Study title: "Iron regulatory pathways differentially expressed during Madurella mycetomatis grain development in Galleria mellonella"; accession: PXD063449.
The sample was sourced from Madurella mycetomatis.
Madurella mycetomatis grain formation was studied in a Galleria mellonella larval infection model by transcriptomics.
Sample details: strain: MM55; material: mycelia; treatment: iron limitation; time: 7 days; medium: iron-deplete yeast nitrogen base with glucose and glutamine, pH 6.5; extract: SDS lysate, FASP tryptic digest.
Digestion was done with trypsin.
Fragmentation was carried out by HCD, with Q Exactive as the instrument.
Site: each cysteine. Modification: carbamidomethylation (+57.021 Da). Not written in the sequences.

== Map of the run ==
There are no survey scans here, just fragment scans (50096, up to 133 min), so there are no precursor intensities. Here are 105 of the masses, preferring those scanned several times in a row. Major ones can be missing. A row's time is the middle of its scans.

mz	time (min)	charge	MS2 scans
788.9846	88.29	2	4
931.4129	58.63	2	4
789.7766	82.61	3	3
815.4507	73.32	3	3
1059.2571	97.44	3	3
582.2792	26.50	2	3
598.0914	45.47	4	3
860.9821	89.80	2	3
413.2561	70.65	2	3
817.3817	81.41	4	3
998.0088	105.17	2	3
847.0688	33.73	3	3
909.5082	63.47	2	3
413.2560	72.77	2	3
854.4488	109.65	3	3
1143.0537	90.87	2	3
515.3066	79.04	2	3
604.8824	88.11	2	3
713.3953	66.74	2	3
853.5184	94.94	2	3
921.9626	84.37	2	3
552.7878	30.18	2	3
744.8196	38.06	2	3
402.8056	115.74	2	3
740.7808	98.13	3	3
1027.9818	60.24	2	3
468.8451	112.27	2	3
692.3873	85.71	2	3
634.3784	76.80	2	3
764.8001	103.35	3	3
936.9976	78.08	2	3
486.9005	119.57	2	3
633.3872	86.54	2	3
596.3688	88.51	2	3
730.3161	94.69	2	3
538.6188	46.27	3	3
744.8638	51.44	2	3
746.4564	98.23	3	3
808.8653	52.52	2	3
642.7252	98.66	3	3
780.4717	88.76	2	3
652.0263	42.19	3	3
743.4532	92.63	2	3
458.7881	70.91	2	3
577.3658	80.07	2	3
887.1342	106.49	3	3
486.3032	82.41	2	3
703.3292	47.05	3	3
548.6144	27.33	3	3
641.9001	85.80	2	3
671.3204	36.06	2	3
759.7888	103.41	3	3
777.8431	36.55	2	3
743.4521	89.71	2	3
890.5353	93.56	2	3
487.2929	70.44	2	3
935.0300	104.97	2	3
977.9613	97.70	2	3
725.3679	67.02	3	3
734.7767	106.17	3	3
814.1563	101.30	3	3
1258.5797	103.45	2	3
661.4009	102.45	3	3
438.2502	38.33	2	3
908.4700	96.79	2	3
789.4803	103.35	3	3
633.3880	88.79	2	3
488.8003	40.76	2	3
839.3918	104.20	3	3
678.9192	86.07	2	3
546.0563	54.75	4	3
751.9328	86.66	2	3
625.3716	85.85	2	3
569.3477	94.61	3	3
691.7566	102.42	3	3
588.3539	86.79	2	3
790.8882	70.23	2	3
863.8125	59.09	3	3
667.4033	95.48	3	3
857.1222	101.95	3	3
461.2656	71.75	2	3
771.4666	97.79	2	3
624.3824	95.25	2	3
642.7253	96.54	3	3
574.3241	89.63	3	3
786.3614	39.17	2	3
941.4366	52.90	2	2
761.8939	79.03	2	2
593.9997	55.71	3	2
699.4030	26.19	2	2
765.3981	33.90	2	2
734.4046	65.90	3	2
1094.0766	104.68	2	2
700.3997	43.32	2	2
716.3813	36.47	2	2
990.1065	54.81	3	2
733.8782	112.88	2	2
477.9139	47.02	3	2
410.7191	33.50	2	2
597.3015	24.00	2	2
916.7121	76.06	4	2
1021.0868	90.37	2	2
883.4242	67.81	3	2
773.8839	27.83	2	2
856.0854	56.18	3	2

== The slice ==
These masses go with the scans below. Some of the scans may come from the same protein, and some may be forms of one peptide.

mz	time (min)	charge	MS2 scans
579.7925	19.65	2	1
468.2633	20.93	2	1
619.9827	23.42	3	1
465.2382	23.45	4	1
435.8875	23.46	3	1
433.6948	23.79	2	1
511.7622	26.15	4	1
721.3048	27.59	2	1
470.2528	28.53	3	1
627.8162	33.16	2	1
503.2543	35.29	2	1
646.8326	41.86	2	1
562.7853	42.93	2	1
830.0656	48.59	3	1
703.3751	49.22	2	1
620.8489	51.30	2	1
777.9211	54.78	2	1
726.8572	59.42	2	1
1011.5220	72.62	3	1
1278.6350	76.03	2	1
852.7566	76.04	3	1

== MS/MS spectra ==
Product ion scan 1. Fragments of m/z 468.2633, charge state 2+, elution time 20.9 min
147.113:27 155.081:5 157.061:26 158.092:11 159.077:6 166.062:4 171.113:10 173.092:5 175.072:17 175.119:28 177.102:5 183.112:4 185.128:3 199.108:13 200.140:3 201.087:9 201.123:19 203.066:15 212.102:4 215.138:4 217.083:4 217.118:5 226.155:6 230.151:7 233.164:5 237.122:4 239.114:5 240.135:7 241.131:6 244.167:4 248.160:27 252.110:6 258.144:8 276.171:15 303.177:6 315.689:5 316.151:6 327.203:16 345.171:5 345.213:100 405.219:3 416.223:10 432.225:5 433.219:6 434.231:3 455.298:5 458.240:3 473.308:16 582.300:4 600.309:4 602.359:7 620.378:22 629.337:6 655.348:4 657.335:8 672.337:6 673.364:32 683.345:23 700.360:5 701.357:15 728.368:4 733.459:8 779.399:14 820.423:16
Top candidate: SDIFKPTK [99%]
Identified fragments: y1 = 147.11; y2 = 248.16; y3 = 345.21; y4 = 473.31; y5 = 620.38; y6 = 733.46; b2 = 203.07; b3 = 316.15; y2-H2O = 230.15; y3-H2O = 327.20; y4-H2O = 455.30; a2 = 175.07

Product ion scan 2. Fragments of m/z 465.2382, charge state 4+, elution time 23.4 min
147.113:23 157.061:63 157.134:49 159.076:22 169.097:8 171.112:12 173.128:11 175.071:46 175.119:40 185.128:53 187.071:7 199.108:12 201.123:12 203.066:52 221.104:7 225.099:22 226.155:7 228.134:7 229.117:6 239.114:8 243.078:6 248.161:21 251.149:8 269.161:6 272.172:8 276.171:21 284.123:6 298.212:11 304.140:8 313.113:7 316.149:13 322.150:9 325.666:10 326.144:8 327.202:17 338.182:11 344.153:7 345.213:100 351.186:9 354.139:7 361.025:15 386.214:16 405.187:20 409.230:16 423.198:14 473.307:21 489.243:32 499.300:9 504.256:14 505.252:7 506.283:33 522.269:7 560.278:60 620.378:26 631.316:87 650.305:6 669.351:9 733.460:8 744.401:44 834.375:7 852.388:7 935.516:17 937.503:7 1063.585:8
Relative to scan 1, this peptide measures about 922.41 Da heavier. The peaks in common include scan 1's b2, y1, y2, y3, y4, y5 and y6.
Top candidate: SDAPSHTVQSDIFKPTK [99%]
Identified fragments: y1 = 147.11; y2 = 248.16; y3 = 345.21; y4 = 473.31; y5 = 620.38; y6 = 733.46; y8 = 935.52; y9 = 1063.59; y13 2+ = 744.40; b2 = 203.07; b14 3+ = 505.25; y3-H2O = 327.20; a2 = 175.07; internal-DAP = 284.12; internal-PSH-H2O = 304.14; internal-SDI = 316.15; internal-PSH = 322.15; internal-SHT = 326.14; internal-HTV = 338.18; internal-PSHT = 423.20; internal-PSHTV = 522.27

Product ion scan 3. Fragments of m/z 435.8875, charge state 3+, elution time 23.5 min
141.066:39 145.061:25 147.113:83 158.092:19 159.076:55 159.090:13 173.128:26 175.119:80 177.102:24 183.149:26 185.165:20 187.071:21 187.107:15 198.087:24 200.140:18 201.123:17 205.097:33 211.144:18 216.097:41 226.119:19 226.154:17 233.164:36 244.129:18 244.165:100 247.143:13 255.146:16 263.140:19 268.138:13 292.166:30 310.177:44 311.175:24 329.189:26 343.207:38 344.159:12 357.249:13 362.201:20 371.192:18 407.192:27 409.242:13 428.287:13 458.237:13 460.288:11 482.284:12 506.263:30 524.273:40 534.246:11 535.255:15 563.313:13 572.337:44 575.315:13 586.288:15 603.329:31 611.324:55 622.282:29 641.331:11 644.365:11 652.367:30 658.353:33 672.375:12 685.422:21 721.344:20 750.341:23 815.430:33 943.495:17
Top candidate: FGASGAYKDVYK [99%]
Identified fragments: y1 = 147.11; y2 = 310.18; y3 = 409.24; y4 = 524.27; y5 = 652.37; y6 = 815.43; y8 = 943.50; b2 = 205.10; y2-H2O = 292.17; y4-H2O = 506.26; a2 = 177.10; internal-GAS-H2O = 198.09; internal-GAS = 216.10; internal-YKD = 407.19

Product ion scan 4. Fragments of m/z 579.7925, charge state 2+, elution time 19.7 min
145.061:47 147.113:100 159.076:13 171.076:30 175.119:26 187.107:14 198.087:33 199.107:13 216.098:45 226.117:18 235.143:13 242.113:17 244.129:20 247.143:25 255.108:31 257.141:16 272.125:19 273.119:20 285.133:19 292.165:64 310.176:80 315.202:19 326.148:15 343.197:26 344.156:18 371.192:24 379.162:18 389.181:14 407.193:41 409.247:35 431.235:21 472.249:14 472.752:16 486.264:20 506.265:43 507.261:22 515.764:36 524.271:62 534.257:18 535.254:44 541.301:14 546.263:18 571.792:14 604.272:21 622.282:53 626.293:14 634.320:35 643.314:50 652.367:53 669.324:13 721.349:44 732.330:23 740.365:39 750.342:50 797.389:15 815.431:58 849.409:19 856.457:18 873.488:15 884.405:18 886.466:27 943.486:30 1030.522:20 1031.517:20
Against scan 3, the neutral mass is about 147.07 Da lighter. Shared peaks include that scan's y1, y2, y3, y4, y5, y6 and y8.
Top candidate: GASGAYKDVYK [99%]
Identified fragments: y1 = 147.11; y2 = 310.18; y3 = 409.25; y4 = 524.27; y5 = 652.37; y6 = 815.43; y7 = 886.47; y8 = 943.49; y8 2+ = 472.25; y9 = 1030.52; y9 2+ = 515.76; b3 = 216.10; b4 = 273.12; b5 = 344.16; b8 = 750.34; b9 = 849.41; y2-H2O = 292.17; y4-H2O = 506.27; b3-H2O = 198.09; b4-H2O = 255.11; b5-H2O = 326.15; b8-H2O = 732.33; internal-SG = 145.06; internal-AS = 159.08; internal-KD = 244.13; internal-KDV = 343.20; internal-SGAY = 379.16; internal-YKD = 407.19; y8 2+ iso1 = 472.75; y9 iso1 = 1031.52

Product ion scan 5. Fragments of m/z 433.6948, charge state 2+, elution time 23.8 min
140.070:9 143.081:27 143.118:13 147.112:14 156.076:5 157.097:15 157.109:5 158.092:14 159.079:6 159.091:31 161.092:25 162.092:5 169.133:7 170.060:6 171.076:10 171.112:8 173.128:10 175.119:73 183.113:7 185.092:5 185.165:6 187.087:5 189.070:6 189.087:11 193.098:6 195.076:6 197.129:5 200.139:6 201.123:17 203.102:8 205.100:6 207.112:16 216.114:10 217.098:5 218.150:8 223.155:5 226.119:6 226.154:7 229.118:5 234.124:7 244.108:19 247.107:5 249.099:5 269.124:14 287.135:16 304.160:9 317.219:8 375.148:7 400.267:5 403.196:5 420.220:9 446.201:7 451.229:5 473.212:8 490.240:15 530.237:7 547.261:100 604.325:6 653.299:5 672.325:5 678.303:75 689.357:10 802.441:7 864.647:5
Top candidate: STMGWER [99%]
Identified fragments: y1 = 175.12; y2 = 304.16; y3 = 490.24; y4 = 547.26; y5 = 678.30; b2 = 189.09; y1-H2O = 157.11; y1-NH3 = 158.09; y2-NH3 = 287.14; y3-NH3 = 473.21; y4-NH3 = 530.24; b2-H2O = 171.08; a2 = 161.09; internal-MG = 189.07; internal-GW-CO = 216.11; internal-GW = 244.11; internal-MGW = 375.15; immonium W = 159.09

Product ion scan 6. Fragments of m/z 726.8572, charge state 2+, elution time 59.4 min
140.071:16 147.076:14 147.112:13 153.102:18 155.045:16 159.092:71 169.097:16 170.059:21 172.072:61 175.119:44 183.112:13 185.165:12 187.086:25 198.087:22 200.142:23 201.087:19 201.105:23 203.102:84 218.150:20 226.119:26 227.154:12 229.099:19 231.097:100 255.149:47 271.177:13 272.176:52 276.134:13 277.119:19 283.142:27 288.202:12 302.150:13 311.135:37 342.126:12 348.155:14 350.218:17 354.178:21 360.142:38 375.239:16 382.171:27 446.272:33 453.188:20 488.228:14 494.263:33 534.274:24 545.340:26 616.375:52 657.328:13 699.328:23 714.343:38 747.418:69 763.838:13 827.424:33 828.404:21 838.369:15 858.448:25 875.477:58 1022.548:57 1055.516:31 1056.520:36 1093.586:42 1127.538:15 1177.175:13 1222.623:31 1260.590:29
Top candidate: TEEAFQMAVASLR [90%]
Identified fragments: y1 = 175.12; y2 = 288.20; y3 = 375.24; y4 = 446.27; y5 = 545.34; y6 = 616.38; y7 = 747.42; y8 = 875.48; y9 = 1022.55; y10 = 1093.59; y11 = 1222.62; b2 = 231.10; b3 = 360.14; y2-NH3 = 271.18; y8-NH3 = 858.45; b3-H2O = 342.13; b12-H2O = 1260.59; a2 = 203.10; internal-EA = 201.09; internal-FQ = 276.13; internal-EAF = 348.16

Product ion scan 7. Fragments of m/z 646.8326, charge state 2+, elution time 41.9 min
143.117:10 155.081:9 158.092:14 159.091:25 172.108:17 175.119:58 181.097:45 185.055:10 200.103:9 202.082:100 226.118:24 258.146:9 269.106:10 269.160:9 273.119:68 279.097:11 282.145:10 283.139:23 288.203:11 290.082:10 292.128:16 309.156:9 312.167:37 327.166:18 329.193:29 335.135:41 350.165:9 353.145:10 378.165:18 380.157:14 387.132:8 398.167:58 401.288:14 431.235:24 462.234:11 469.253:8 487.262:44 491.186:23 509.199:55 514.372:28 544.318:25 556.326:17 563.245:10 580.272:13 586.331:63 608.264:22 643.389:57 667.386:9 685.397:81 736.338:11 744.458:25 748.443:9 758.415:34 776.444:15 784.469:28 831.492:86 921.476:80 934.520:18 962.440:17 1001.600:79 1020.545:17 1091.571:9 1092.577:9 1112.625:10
Top candidate: SNAVYDVIAQGR [99%]
Identified fragments: y1 = 175.12; y4 = 431.24; y5 = 544.32; y6 = 643.39; y7 = 758.42; y8 = 921.48; y9 = 1020.55; b2 = 202.08; b3 = 273.12; y1-NH3 = 158.09; b2-NH3 = 185.06; internal-VYD = 378.17

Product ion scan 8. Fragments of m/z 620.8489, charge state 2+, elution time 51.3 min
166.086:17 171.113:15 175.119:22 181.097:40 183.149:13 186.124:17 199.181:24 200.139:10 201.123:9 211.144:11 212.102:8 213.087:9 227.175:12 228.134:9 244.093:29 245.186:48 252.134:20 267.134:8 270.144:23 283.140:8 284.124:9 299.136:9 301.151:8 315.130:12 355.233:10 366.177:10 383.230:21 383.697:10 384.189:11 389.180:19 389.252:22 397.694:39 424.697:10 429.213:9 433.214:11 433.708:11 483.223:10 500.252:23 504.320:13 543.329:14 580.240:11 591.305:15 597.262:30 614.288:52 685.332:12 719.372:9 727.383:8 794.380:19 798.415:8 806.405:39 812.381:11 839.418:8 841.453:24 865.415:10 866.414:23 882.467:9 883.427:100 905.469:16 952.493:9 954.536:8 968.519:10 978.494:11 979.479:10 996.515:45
Top candidate: GKDQANPTALLL [99%]
Identified fragments: y2 = 245.19; b2 = 186.12; b3 = 301.15; b4 = 429.21; b5 = 500.25; b6 = 614.29; b8 = 812.38; b9 = 883.43; b10 = 996.52; y2-H2O = 227.18; b3-H2O = 283.14; b3-NH3 = 284.12; b5-NH3 = 483.22; b6-NH3 = 597.26; b6-NH3 2+ = 299.14; b8-H2O = 794.38; b8-H2O 2+ = 397.69; b9-H2O = 865.42; b9-NH3 = 866.41; b9-H2O 2+ = 433.21; b9-NH3 2+ = 433.71; b10-H2O = 978.49; b10-NH3 = 979.48; a10 = 968.52; internal-NP = 212.10; internal-DQ = 244.09; internal-PTA-H2O = 252.13; internal-PTA = 270.14; internal-DQA = 315.13; internal-PTAL = 383.23; internal-ANPT = 384.19

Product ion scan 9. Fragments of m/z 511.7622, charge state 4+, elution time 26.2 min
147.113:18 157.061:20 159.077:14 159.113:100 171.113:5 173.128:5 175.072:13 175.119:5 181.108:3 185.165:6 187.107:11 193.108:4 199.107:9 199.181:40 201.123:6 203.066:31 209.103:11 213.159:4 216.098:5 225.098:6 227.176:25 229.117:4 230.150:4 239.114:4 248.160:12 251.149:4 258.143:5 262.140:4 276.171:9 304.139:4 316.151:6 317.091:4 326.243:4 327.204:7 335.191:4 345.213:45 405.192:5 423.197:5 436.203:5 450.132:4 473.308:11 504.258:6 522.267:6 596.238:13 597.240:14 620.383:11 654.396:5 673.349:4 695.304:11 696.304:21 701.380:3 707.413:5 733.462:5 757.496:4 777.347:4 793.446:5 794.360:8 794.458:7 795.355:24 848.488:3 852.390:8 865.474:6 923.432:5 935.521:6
Against scan 2, this peptide measures about 186.10 Da heavier. The peaks in common include that scan's y1, y2, y3, y4, y5, y6 and y8.
Top candidate: SVSDAPSHTVQSDIFKPTK [99%]
Identified fragments: y1 = 147.11; y2 = 248.16; y3 = 345.21; y4 = 473.31; y5 = 620.38; y6 = 733.46; y7 = 848.49; y8 = 935.52; b2 = 187.11; y2-H2O = 230.15; y3-H2O = 327.20; a2 = 159.11; internal-SDI = 316.15; internal-PSHT = 423.20; internal-PSHTV = 522.27

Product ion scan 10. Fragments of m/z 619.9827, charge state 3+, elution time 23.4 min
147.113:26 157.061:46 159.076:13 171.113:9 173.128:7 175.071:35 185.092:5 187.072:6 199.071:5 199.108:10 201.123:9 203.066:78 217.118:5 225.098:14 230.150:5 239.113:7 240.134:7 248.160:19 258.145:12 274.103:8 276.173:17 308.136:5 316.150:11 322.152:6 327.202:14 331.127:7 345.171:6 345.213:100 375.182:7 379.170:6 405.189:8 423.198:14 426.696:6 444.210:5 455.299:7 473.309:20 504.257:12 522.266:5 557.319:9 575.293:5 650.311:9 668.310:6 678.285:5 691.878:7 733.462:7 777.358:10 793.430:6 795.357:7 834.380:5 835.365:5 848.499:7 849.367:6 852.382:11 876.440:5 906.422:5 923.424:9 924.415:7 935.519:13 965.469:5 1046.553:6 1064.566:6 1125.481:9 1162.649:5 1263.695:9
Same neutral mass as scan 2, in a different charge state and at about the same time. The peaks in common include that scan's b2, y1, y2, y3, y4, y6 and y8.
Top candidate: SDAPSHTVQSDIFKPTK [99%]
Identified fragments: y1 = 147.11; y2 = 248.16; y3 = 345.21; y4 = 473.31; y6 = 733.46; y8 = 935.52; y10 = 1162.65; y11 = 1263.70; b2 = 203.07; b3 = 274.10; b8 = 795.36; b9 = 923.42; b11 = 1125.48; y2-H2O = 230.15; y3-H2O = 327.20; y4-H2O = 455.30; y9-NH3 = 1046.55; y12-H2O 2+ = 691.88; b7-H2O = 678.29; b8-H2O = 777.36; a2 = 175.07; internal-DA-CO = 159.08; internal-PT-CO = 171.11; internal-TV-CO = 173.13; internal-PS = 185.09; internal-DA = 187.07; internal-PT = 199.11; internal-TV = 201.12; internal-SH = 225.10; internal-HT = 239.11; internal-FK = 276.17; internal-SDI = 316.15; internal-PSH = 322.15; internal-QSD = 331.13; internal-PSHT = 423.20; internal-QSDI = 444.21; internal-PSHTV = 522.27

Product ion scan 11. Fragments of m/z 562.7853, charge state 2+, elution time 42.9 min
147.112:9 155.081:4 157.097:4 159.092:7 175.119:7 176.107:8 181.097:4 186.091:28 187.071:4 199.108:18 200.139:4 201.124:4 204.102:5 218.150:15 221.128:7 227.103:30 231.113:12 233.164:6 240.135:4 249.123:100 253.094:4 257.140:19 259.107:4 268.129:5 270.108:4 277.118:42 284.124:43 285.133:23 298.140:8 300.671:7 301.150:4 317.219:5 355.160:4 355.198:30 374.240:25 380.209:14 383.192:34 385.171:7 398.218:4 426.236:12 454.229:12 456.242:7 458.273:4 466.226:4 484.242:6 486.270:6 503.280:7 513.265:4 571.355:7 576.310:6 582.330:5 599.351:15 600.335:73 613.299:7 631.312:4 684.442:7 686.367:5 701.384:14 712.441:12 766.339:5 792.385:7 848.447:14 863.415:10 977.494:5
Top candidate: FEFTPEGVAK [99%]
Identified fragments: y1 = 147.11; y2 = 218.15; y3 = 317.22; y4 = 374.24; y5 = 503.28; y6 = 600.34; y6 2+ = 300.67; y7 = 701.38; y8 = 848.45; y9 = 977.49; b2 = 277.12; y2-H2O = 200.14; y2-NH3 = 201.12; y6-H2O = 582.33; b2-H2O = 259.11; a2 = 249.12; internal-GV = 157.10; internal-TP-H2O = 181.10; internal-EG = 187.07; internal-TP = 199.11; internal-PE = 227.10; internal-PEG = 284.12; internal-PEGV = 383.19; internal-TPEG = 385.17; internal-PEGVA = 454.23

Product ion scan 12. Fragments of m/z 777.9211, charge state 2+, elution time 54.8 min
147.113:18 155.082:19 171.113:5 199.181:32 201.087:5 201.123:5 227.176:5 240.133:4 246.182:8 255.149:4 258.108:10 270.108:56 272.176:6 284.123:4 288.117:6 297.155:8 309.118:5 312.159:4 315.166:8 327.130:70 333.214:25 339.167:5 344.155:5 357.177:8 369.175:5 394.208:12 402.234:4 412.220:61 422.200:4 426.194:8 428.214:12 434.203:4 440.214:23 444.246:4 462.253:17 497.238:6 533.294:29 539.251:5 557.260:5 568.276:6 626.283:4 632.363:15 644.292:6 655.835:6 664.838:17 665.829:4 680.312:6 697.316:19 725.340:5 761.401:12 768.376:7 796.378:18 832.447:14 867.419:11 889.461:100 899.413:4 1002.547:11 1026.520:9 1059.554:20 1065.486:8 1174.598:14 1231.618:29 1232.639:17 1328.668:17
Top candidate: LIPGDGIGAEVAESVK [99%]
Identified fragments: y1 = 147.11; y2 = 246.18; y3 = 333.21; y4 = 462.25; y5 = 533.29; y6 = 632.36; y7 = 761.40; y8 = 832.45; y9 = 889.46; y10 = 1002.55; y12 = 1174.60; y13 = 1231.62; y14 = 1328.67; y14 2+ = 664.84; b2 = 227.18; y4-H2O = 444.25; y14-H2O 2+ = 655.84; a2 = 199.18; internal-PG = 155.08; internal-GI = 171.11; internal-AE = 201.09; internal-GAE = 258.11; internal-PGD = 270.11; internal-AES = 288.12; internal-PGDG = 327.13; internal-GAEV = 357.18; internal-PGDGI = 440.21; internal-PGDGIG = 497.24

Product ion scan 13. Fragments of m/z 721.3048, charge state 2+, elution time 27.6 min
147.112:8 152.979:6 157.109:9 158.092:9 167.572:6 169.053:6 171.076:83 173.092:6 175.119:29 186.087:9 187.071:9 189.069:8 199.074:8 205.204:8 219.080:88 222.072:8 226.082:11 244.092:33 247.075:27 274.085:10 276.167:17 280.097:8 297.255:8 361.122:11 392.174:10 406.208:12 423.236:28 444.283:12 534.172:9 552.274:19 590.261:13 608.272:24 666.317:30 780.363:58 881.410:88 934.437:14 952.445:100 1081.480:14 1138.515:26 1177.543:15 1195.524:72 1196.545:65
Top candidate: DMGGEATNNEFTR [99%]
Identified fragments: y1 = 175.12; y2 = 276.17; y3 = 423.24; y4 = 552.27; y5 = 666.32; y6 = 780.36; y7 = 881.41; y8 = 952.45; y9 = 1081.48; y10 = 1138.52; y11 = 1195.52; b2 = 247.08; b4 = 361.12; y1-H2O = 157.11; y1-NH3 = 158.09; y3-NH3 = 406.21; y8-H2O = 934.44; a2 = 219.08; internal-AT = 173.09; internal-GE = 187.07; internal-MG = 189.07; internal-NE-H2O = 226.08; internal-NE = 244.09

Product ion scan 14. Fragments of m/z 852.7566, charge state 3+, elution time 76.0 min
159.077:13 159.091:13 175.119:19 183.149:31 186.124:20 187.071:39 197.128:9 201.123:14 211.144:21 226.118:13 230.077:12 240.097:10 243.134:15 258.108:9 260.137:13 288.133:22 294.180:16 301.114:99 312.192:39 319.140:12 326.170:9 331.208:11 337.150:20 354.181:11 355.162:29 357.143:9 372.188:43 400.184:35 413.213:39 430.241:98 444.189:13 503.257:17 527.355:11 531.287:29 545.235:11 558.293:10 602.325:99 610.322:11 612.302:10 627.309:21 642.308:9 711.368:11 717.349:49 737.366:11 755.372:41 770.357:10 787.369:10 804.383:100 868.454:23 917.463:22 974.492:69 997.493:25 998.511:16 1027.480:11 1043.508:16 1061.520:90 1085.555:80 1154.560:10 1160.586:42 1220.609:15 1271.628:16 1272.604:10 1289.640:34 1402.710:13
Top candidate: ADNVPITWEQIEVSGLSDATPTGR [99%]
Identified fragments: y1 = 175.12; y4 = 430.24; y5 = 531.29; y6 = 602.33; y7 = 717.35; y8 = 804.38; y9 = 917.46; y10 = 974.49; y11 = 1061.52; y12 = 1160.59; y13 = 1289.64; y14 = 1402.71; b2 = 187.07; b3 = 301.11; b4 = 400.18; b6 = 610.32; b7 = 711.37; b10 = 1154.56; y4-NH3 = 413.21; y8-NH3 = 787.37; y11-H2O = 1043.51; y13-H2O = 1271.63; y13-NH3 = 1272.60; a2 = 159.08; a4 = 372.19; internal-PI-CO = 183.15; internal-VP = 197.13; internal-LS = 201.12; internal-PI = 211.14; internal-DN = 230.08; internal-EQ-H2O = 240.10; internal-IE = 243.13; internal-EQ = 258.11; internal-TW-CO = 260.14; internal-TW = 288.13; internal-PIT-H2O = 294.18; internal-PIT = 312.19; internal-WEQ = 444.19; internal-TWEQ = 545.24; internal-PITWE = 627.31; internal-PITWEQ = 755.37; immonium W = 159.09

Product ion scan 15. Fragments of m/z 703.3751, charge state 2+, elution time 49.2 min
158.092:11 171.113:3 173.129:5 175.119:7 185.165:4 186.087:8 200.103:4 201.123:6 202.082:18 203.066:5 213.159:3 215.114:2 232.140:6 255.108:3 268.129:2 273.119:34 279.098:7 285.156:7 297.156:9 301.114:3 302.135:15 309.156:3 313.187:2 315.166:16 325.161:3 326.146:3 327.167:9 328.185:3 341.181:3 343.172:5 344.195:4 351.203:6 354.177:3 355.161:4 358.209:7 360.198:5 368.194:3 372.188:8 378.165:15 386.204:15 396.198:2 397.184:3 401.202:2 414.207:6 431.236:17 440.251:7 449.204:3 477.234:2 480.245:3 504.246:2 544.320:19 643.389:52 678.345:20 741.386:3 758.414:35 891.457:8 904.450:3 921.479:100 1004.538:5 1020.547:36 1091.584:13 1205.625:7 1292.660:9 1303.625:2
Against scan 7, this peptide measures about 113.09 Da heavier. The peaks in common include that scan's y1, y4, y5, y6, y7, y8 and y9. Shifted by that mass: scan 7's b2 to 315.17 (b3 here), b3 to 386.20 (b4 here).
Top candidate: ISNAVYDVIAQGR [99%]
Identified fragments: y1 = 175.12; y2 = 232.14; y3 = 360.20; y4 = 431.24; y5 = 544.32; y6 = 643.39; y7 = 758.41; y8 = 921.48; y9 = 1020.55; y10 = 1091.58; y11 = 1205.63; y12 = 1292.66; b2 = 201.12; b3 = 315.17; b4 = 386.20; y1-NH3 = 158.09; y2-NH3 = 215.11; y3-NH3 = 343.17; y4-NH3 = 414.21; y7-NH3 = 741.39; y8-NH3 = 904.45; b3-H2O = 297.16; b4-H2O = 368.19; a2 = 173.13; a4 = 358.21; internal-AV = 171.11; internal-VI-CO = 185.17; internal-NA = 186.09; internal-AQ = 200.10; internal-SN = 202.08; internal-VI = 213.16; internal-SNA-H2O = 255.11; internal-SNA = 273.12; internal-YD = 279.10; internal-NAV = 285.16; internal-IAQ = 313.19; internal-DVI = 328.19; internal-SNAV = 372.19; internal-VYD = 378.17; internal-AVYD = 449.20; internal-VYDV = 477.23

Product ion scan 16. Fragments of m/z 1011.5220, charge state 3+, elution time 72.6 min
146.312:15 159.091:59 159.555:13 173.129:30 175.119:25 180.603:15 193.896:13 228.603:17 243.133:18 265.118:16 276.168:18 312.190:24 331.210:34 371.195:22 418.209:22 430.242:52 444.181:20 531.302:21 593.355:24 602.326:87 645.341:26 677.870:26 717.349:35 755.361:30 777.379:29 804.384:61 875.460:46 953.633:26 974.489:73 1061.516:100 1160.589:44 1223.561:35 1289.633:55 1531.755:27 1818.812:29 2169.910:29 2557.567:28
Top candidate: TVFKADNVPITWEQIEVSGLSDATPTGR at M+1 [90%]
Identified fragments: y1 = 175.12; y4 = 430.24; y6 = 602.33; y7 = 717.35; y8 = 804.38; y10 = 974.49; y11 = 1061.52; y12 = 1160.59; y13 = 1289.63; b8 = 875.46; a2 = 173.13; internal-IE = 243.13; internal-FK = 276.17; internal-PIT = 312.19; immonium W = 159.09

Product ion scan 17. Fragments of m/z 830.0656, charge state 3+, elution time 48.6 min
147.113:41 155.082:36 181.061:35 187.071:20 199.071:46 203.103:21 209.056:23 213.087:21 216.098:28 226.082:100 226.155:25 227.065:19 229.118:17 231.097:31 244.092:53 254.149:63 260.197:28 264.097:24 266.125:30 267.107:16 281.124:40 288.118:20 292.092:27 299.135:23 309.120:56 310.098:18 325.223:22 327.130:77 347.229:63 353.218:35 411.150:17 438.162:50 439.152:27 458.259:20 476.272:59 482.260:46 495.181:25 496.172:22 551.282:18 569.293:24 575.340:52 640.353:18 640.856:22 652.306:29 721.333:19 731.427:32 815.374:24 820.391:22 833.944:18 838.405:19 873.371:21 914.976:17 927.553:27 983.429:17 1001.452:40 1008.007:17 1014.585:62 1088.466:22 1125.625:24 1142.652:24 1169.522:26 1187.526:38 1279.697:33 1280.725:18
Top candidate: ENTEGEYSGLEHQSVPGVVESLK [99%]
Identified fragments: y1 = 147.11; y2 = 260.20; y3 = 347.23; y4 = 476.27; y5 = 575.34; y7 = 731.43; y9 = 927.55; y10 = 1014.59; y12 = 1279.70; y12 2+ = 640.35; y17 2+ = 914.98; y19 2+ = 1008.01; b2 = 244.09; y4-H2O = 458.26; y11-NH3 = 1125.63; b2-H2O = 226.08; b2-NH3 = 227.07; b3-H2O = 327.13; a2 = 216.10; internal-VPG = 254.15; internal-TEG = 288.12; internal-VPGV = 353.22; internal-PGVVE = 482.26; internal-PGVVES = 569.29; y12 2+ iso1 = 640.86

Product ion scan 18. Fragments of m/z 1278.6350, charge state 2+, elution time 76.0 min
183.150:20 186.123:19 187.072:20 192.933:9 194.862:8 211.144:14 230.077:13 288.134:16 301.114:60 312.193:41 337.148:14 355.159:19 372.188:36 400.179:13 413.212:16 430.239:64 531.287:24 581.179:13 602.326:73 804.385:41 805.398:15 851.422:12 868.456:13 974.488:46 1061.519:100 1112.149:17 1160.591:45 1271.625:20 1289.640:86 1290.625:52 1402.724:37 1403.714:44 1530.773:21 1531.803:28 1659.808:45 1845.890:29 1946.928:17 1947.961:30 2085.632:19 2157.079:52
The same neutral mass as scan 14, in a different charge state and at about the same time. Shared peaks include scan 14's y5, y6, y8, y10, y11, y12, y13 and y14.
Top candidate: ADNVPITWEQIEVSGLSDATPTGR [99%]
Identified fragments: y4 = 430.24; y5 = 531.29; y6 = 602.33; y8 = 804.39; y10 = 974.49; y11 = 1061.52; y12 = 1160.59; y13 = 1289.64; y14 = 1402.72; y15 = 1530.77; y16 = 1659.81; y17 = 1845.89; y18 = 1946.93; y20 = 2157.08; b2 = 187.07; b3 = 301.11; b4 = 400.18; y4-NH3 = 413.21; y13-H2O = 1271.63; a4 = 372.19; internal-PI-CO = 183.15; internal-PI = 211.14; internal-DN = 230.08; internal-TW = 288.13; internal-PIT = 312.19

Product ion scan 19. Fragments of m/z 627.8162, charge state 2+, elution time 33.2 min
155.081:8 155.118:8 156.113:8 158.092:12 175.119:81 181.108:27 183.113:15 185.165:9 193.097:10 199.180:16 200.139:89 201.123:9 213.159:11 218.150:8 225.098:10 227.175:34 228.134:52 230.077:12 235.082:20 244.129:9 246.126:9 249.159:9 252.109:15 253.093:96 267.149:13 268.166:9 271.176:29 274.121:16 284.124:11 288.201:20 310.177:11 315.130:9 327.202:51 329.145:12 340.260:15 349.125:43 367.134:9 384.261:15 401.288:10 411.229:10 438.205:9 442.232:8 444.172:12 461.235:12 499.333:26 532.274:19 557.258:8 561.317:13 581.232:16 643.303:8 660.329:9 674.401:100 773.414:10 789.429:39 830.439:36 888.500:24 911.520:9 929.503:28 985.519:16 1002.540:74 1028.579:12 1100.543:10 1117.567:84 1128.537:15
Top candidate: HDNVDLCIIR [99%]
Identified fragments: y1 = 175.12; y2 = 288.20; y3 = 401.29; y4 = 561.32; y5 = 674.40; y6 = 789.43; y7 = 888.50; y8 = 1002.54; y9 = 1117.57; b2 = 253.09; b3 = 367.13; b5 = 581.23; y1-NH3 = 158.09; y2-NH3 = 271.18; y3-NH3 = 384.26; y8-NH3 = 985.52; y9-NH3 = 1100.54; b2-H2O = 235.08; b3-H2O = 349.13; a2 = 225.10; internal-II-CO = 199.18; internal-II = 227.18; internal-DN = 230.08; internal-LC-CO = 246.13; internal-LC = 274.12; internal-DNV = 329.15; internal-NVDL = 442.23; internal-DNVD = 444.17

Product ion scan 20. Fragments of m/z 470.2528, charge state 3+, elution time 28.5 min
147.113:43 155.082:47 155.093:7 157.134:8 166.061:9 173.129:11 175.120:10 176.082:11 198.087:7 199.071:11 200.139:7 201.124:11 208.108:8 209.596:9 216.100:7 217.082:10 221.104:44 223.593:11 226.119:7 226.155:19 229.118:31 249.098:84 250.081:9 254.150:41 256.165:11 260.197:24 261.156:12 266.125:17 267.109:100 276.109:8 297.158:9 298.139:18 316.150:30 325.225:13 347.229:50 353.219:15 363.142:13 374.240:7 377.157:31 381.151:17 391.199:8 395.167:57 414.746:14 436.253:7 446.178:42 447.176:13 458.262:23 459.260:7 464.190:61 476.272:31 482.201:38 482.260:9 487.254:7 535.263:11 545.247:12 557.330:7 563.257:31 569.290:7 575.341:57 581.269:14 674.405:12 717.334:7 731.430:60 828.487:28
Relative to scan 17, the neutral mass is about 1079.44 Da lighter. Recurring here: scan 17's y1, y2, y3, y4, y5 and y7.
Top candidate: EHQSVPGVVESLK [99%]
Identified fragments: y1 = 147.11; y2 = 260.20; y3 = 347.23; y4 = 476.27; y5 = 575.34; y6 = 674.41; y7 = 731.43; y8 = 828.49; y8 2+ = 414.75; b2 = 267.11; b3 = 395.17; b3 2+ = 198.09; b4 = 482.20; b5 = 581.27; y4-H2O = 458.26; y5-H2O = 557.33; b2-H2O = 249.10; b3-H2O = 377.16; b4-H2O = 464.19; b5-H2O = 563.26; b7-H2O = 717.33; internal-PG = 155.08; internal-SL-CO = 173.13; internal-ES-H2O = 199.07; internal-SL = 201.12; internal-QS = 216.10; internal-ES = 217.08; internal-VE = 229.12; internal-VPG = 254.15; internal-GVV = 256.17; internal-HQ = 266.13; internal-VES-H2O = 298.14; internal-VES = 316.15; internal-VPGV = 353.22; internal-PGVVE = 482.26; internal-PGVVES = 569.29

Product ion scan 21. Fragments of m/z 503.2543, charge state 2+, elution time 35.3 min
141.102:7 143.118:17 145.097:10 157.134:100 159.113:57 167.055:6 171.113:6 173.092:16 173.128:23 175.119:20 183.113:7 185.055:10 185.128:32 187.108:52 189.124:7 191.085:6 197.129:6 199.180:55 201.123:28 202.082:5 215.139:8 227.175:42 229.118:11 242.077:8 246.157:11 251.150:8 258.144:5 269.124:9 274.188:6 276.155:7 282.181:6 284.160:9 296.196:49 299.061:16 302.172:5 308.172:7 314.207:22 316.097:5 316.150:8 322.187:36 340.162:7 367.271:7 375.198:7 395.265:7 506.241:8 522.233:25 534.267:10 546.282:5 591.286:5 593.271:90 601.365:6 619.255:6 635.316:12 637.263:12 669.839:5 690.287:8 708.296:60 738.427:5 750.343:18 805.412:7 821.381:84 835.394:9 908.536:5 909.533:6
Top candidate: AILDSMERA [99%]
Identified fragments: y2 = 246.16; y3 = 375.20; y4 = 506.24; y5 = 593.27; y6 = 708.30; y7 = 821.38; b2 = 185.13; y6-H2O = 690.29; a2 = 157.13; internal-LDS = 316.15

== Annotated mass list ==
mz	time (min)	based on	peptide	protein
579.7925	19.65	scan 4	GASGAYKDVYK	Transketolase (A0A175WHS9)
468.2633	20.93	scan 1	SDIFKPTK	Isocitrate dehydrogenase [NAD] subunit 1, mitochondrial (A0A175VWD8)
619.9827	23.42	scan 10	SDAPSHTVQSDIFKPTK	Isocitrate dehydrogenase [NAD] subunit 1, mitochondrial (A0A175VWD8)
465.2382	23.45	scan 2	SDAPSHTVQSDIFKPTK	Isocitrate dehydrogenase [NAD] subunit 1, mitochondrial (A0A175VWD8)
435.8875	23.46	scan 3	FGASGAYKDVYK	Transketolase (A0A175WHS9)
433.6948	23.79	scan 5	STMGWER	Transketolase (A0A175WHS9)
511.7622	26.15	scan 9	SVSDAPSHTVQSDIFKPTK	Isocitrate dehydrogenase [NAD] subunit 1, mitochondrial (A0A175VWD8)
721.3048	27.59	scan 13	DMGGEATNNEFTR	Isocitrate dehydrogenase [NAD] subunit 1, mitochondrial (A0A175VWD8)
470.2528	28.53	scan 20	EHQSVPGVVESLK	Isocitrate dehydrogenase [NAD] subunit 1, mitochondrial (A0A175VWD8)
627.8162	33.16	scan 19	HDNVDLCIIR	Isocitrate dehydrogenase [NAD] subunit 1, mitochondrial (A0A175VWD8)
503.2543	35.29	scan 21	AILDSMERA	Isocitrate dehydrogenase [NAD] subunit 1, mitochondrial (A0A175VWD8)
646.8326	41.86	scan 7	SNAVYDVIAQGR	Isocitrate dehydrogenase [NAD] subunit 1, mitochondrial (A0A175VWD8)
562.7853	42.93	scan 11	FEFTPEGVAK	Transketolase (A0A175WHS9)
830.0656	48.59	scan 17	ENTEGEYSGLEHQSVPGVVESLK	Isocitrate dehydrogenase [NAD] subunit 1, mitochondrial (A0A175VWD8)
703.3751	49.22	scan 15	ISNAVYDVIAQGR	Isocitrate dehydrogenase [NAD] subunit 1, mitochondrial (A0A175VWD8)
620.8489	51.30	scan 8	GKDQANPTALLL	Isocitrate dehydrogenase [NAD] subunit 1, mitochondrial (A0A175VWD8)
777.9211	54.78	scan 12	LIPGDGIGAEVAESVK	Isocitrate dehydrogenase [NAD] subunit 1, mitochondrial (A0A175VWD8)
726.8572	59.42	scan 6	TEEAFQMAVASLR	Isocitrate dehydrogenase [NAD] subunit 1, mitochondrial (A0A175VWD8)
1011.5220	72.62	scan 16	TVFKADNVPITWEQIEVSGLSDATPTGR at M+1	Isocitrate dehydrogenase [NAD] subunit 1, mitochondrial (A0A175VWD8)
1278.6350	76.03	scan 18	ADNVPITWEQIEVSGLSDATPTGR	Isocitrate dehydrogenase [NAD] subunit 1, mitochondrial (A0A175VWD8)
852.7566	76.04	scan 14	ADNVPITWEQIEVSGLSDATPTGR	Isocitrate dehydrogenase [NAD] subunit 1, mitochondrial (A0A175VWD8)

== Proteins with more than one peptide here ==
- Scans 1, 2, 6, 7, 8, 9, 10, 12, 13, 14, 15, 16, 17, 18, 19, 20 and 21: 15 peptides of Isocitrate dehydrogenase [NAD] subunit 1, mitochondrial (MMYC01_208299, A0A175VWD8). These scans cover residues 30-48, 57-113, 162-194, 323-334, 352-364 and 369-390 of its 391 residues.
- Scans 3, 4, 5 and 11: 4 peptides of Transketolase (MMYC01_200365, A0A175WHS9). These scans cover residues 619-625, 636-647 and 649-658 of its 685 residues.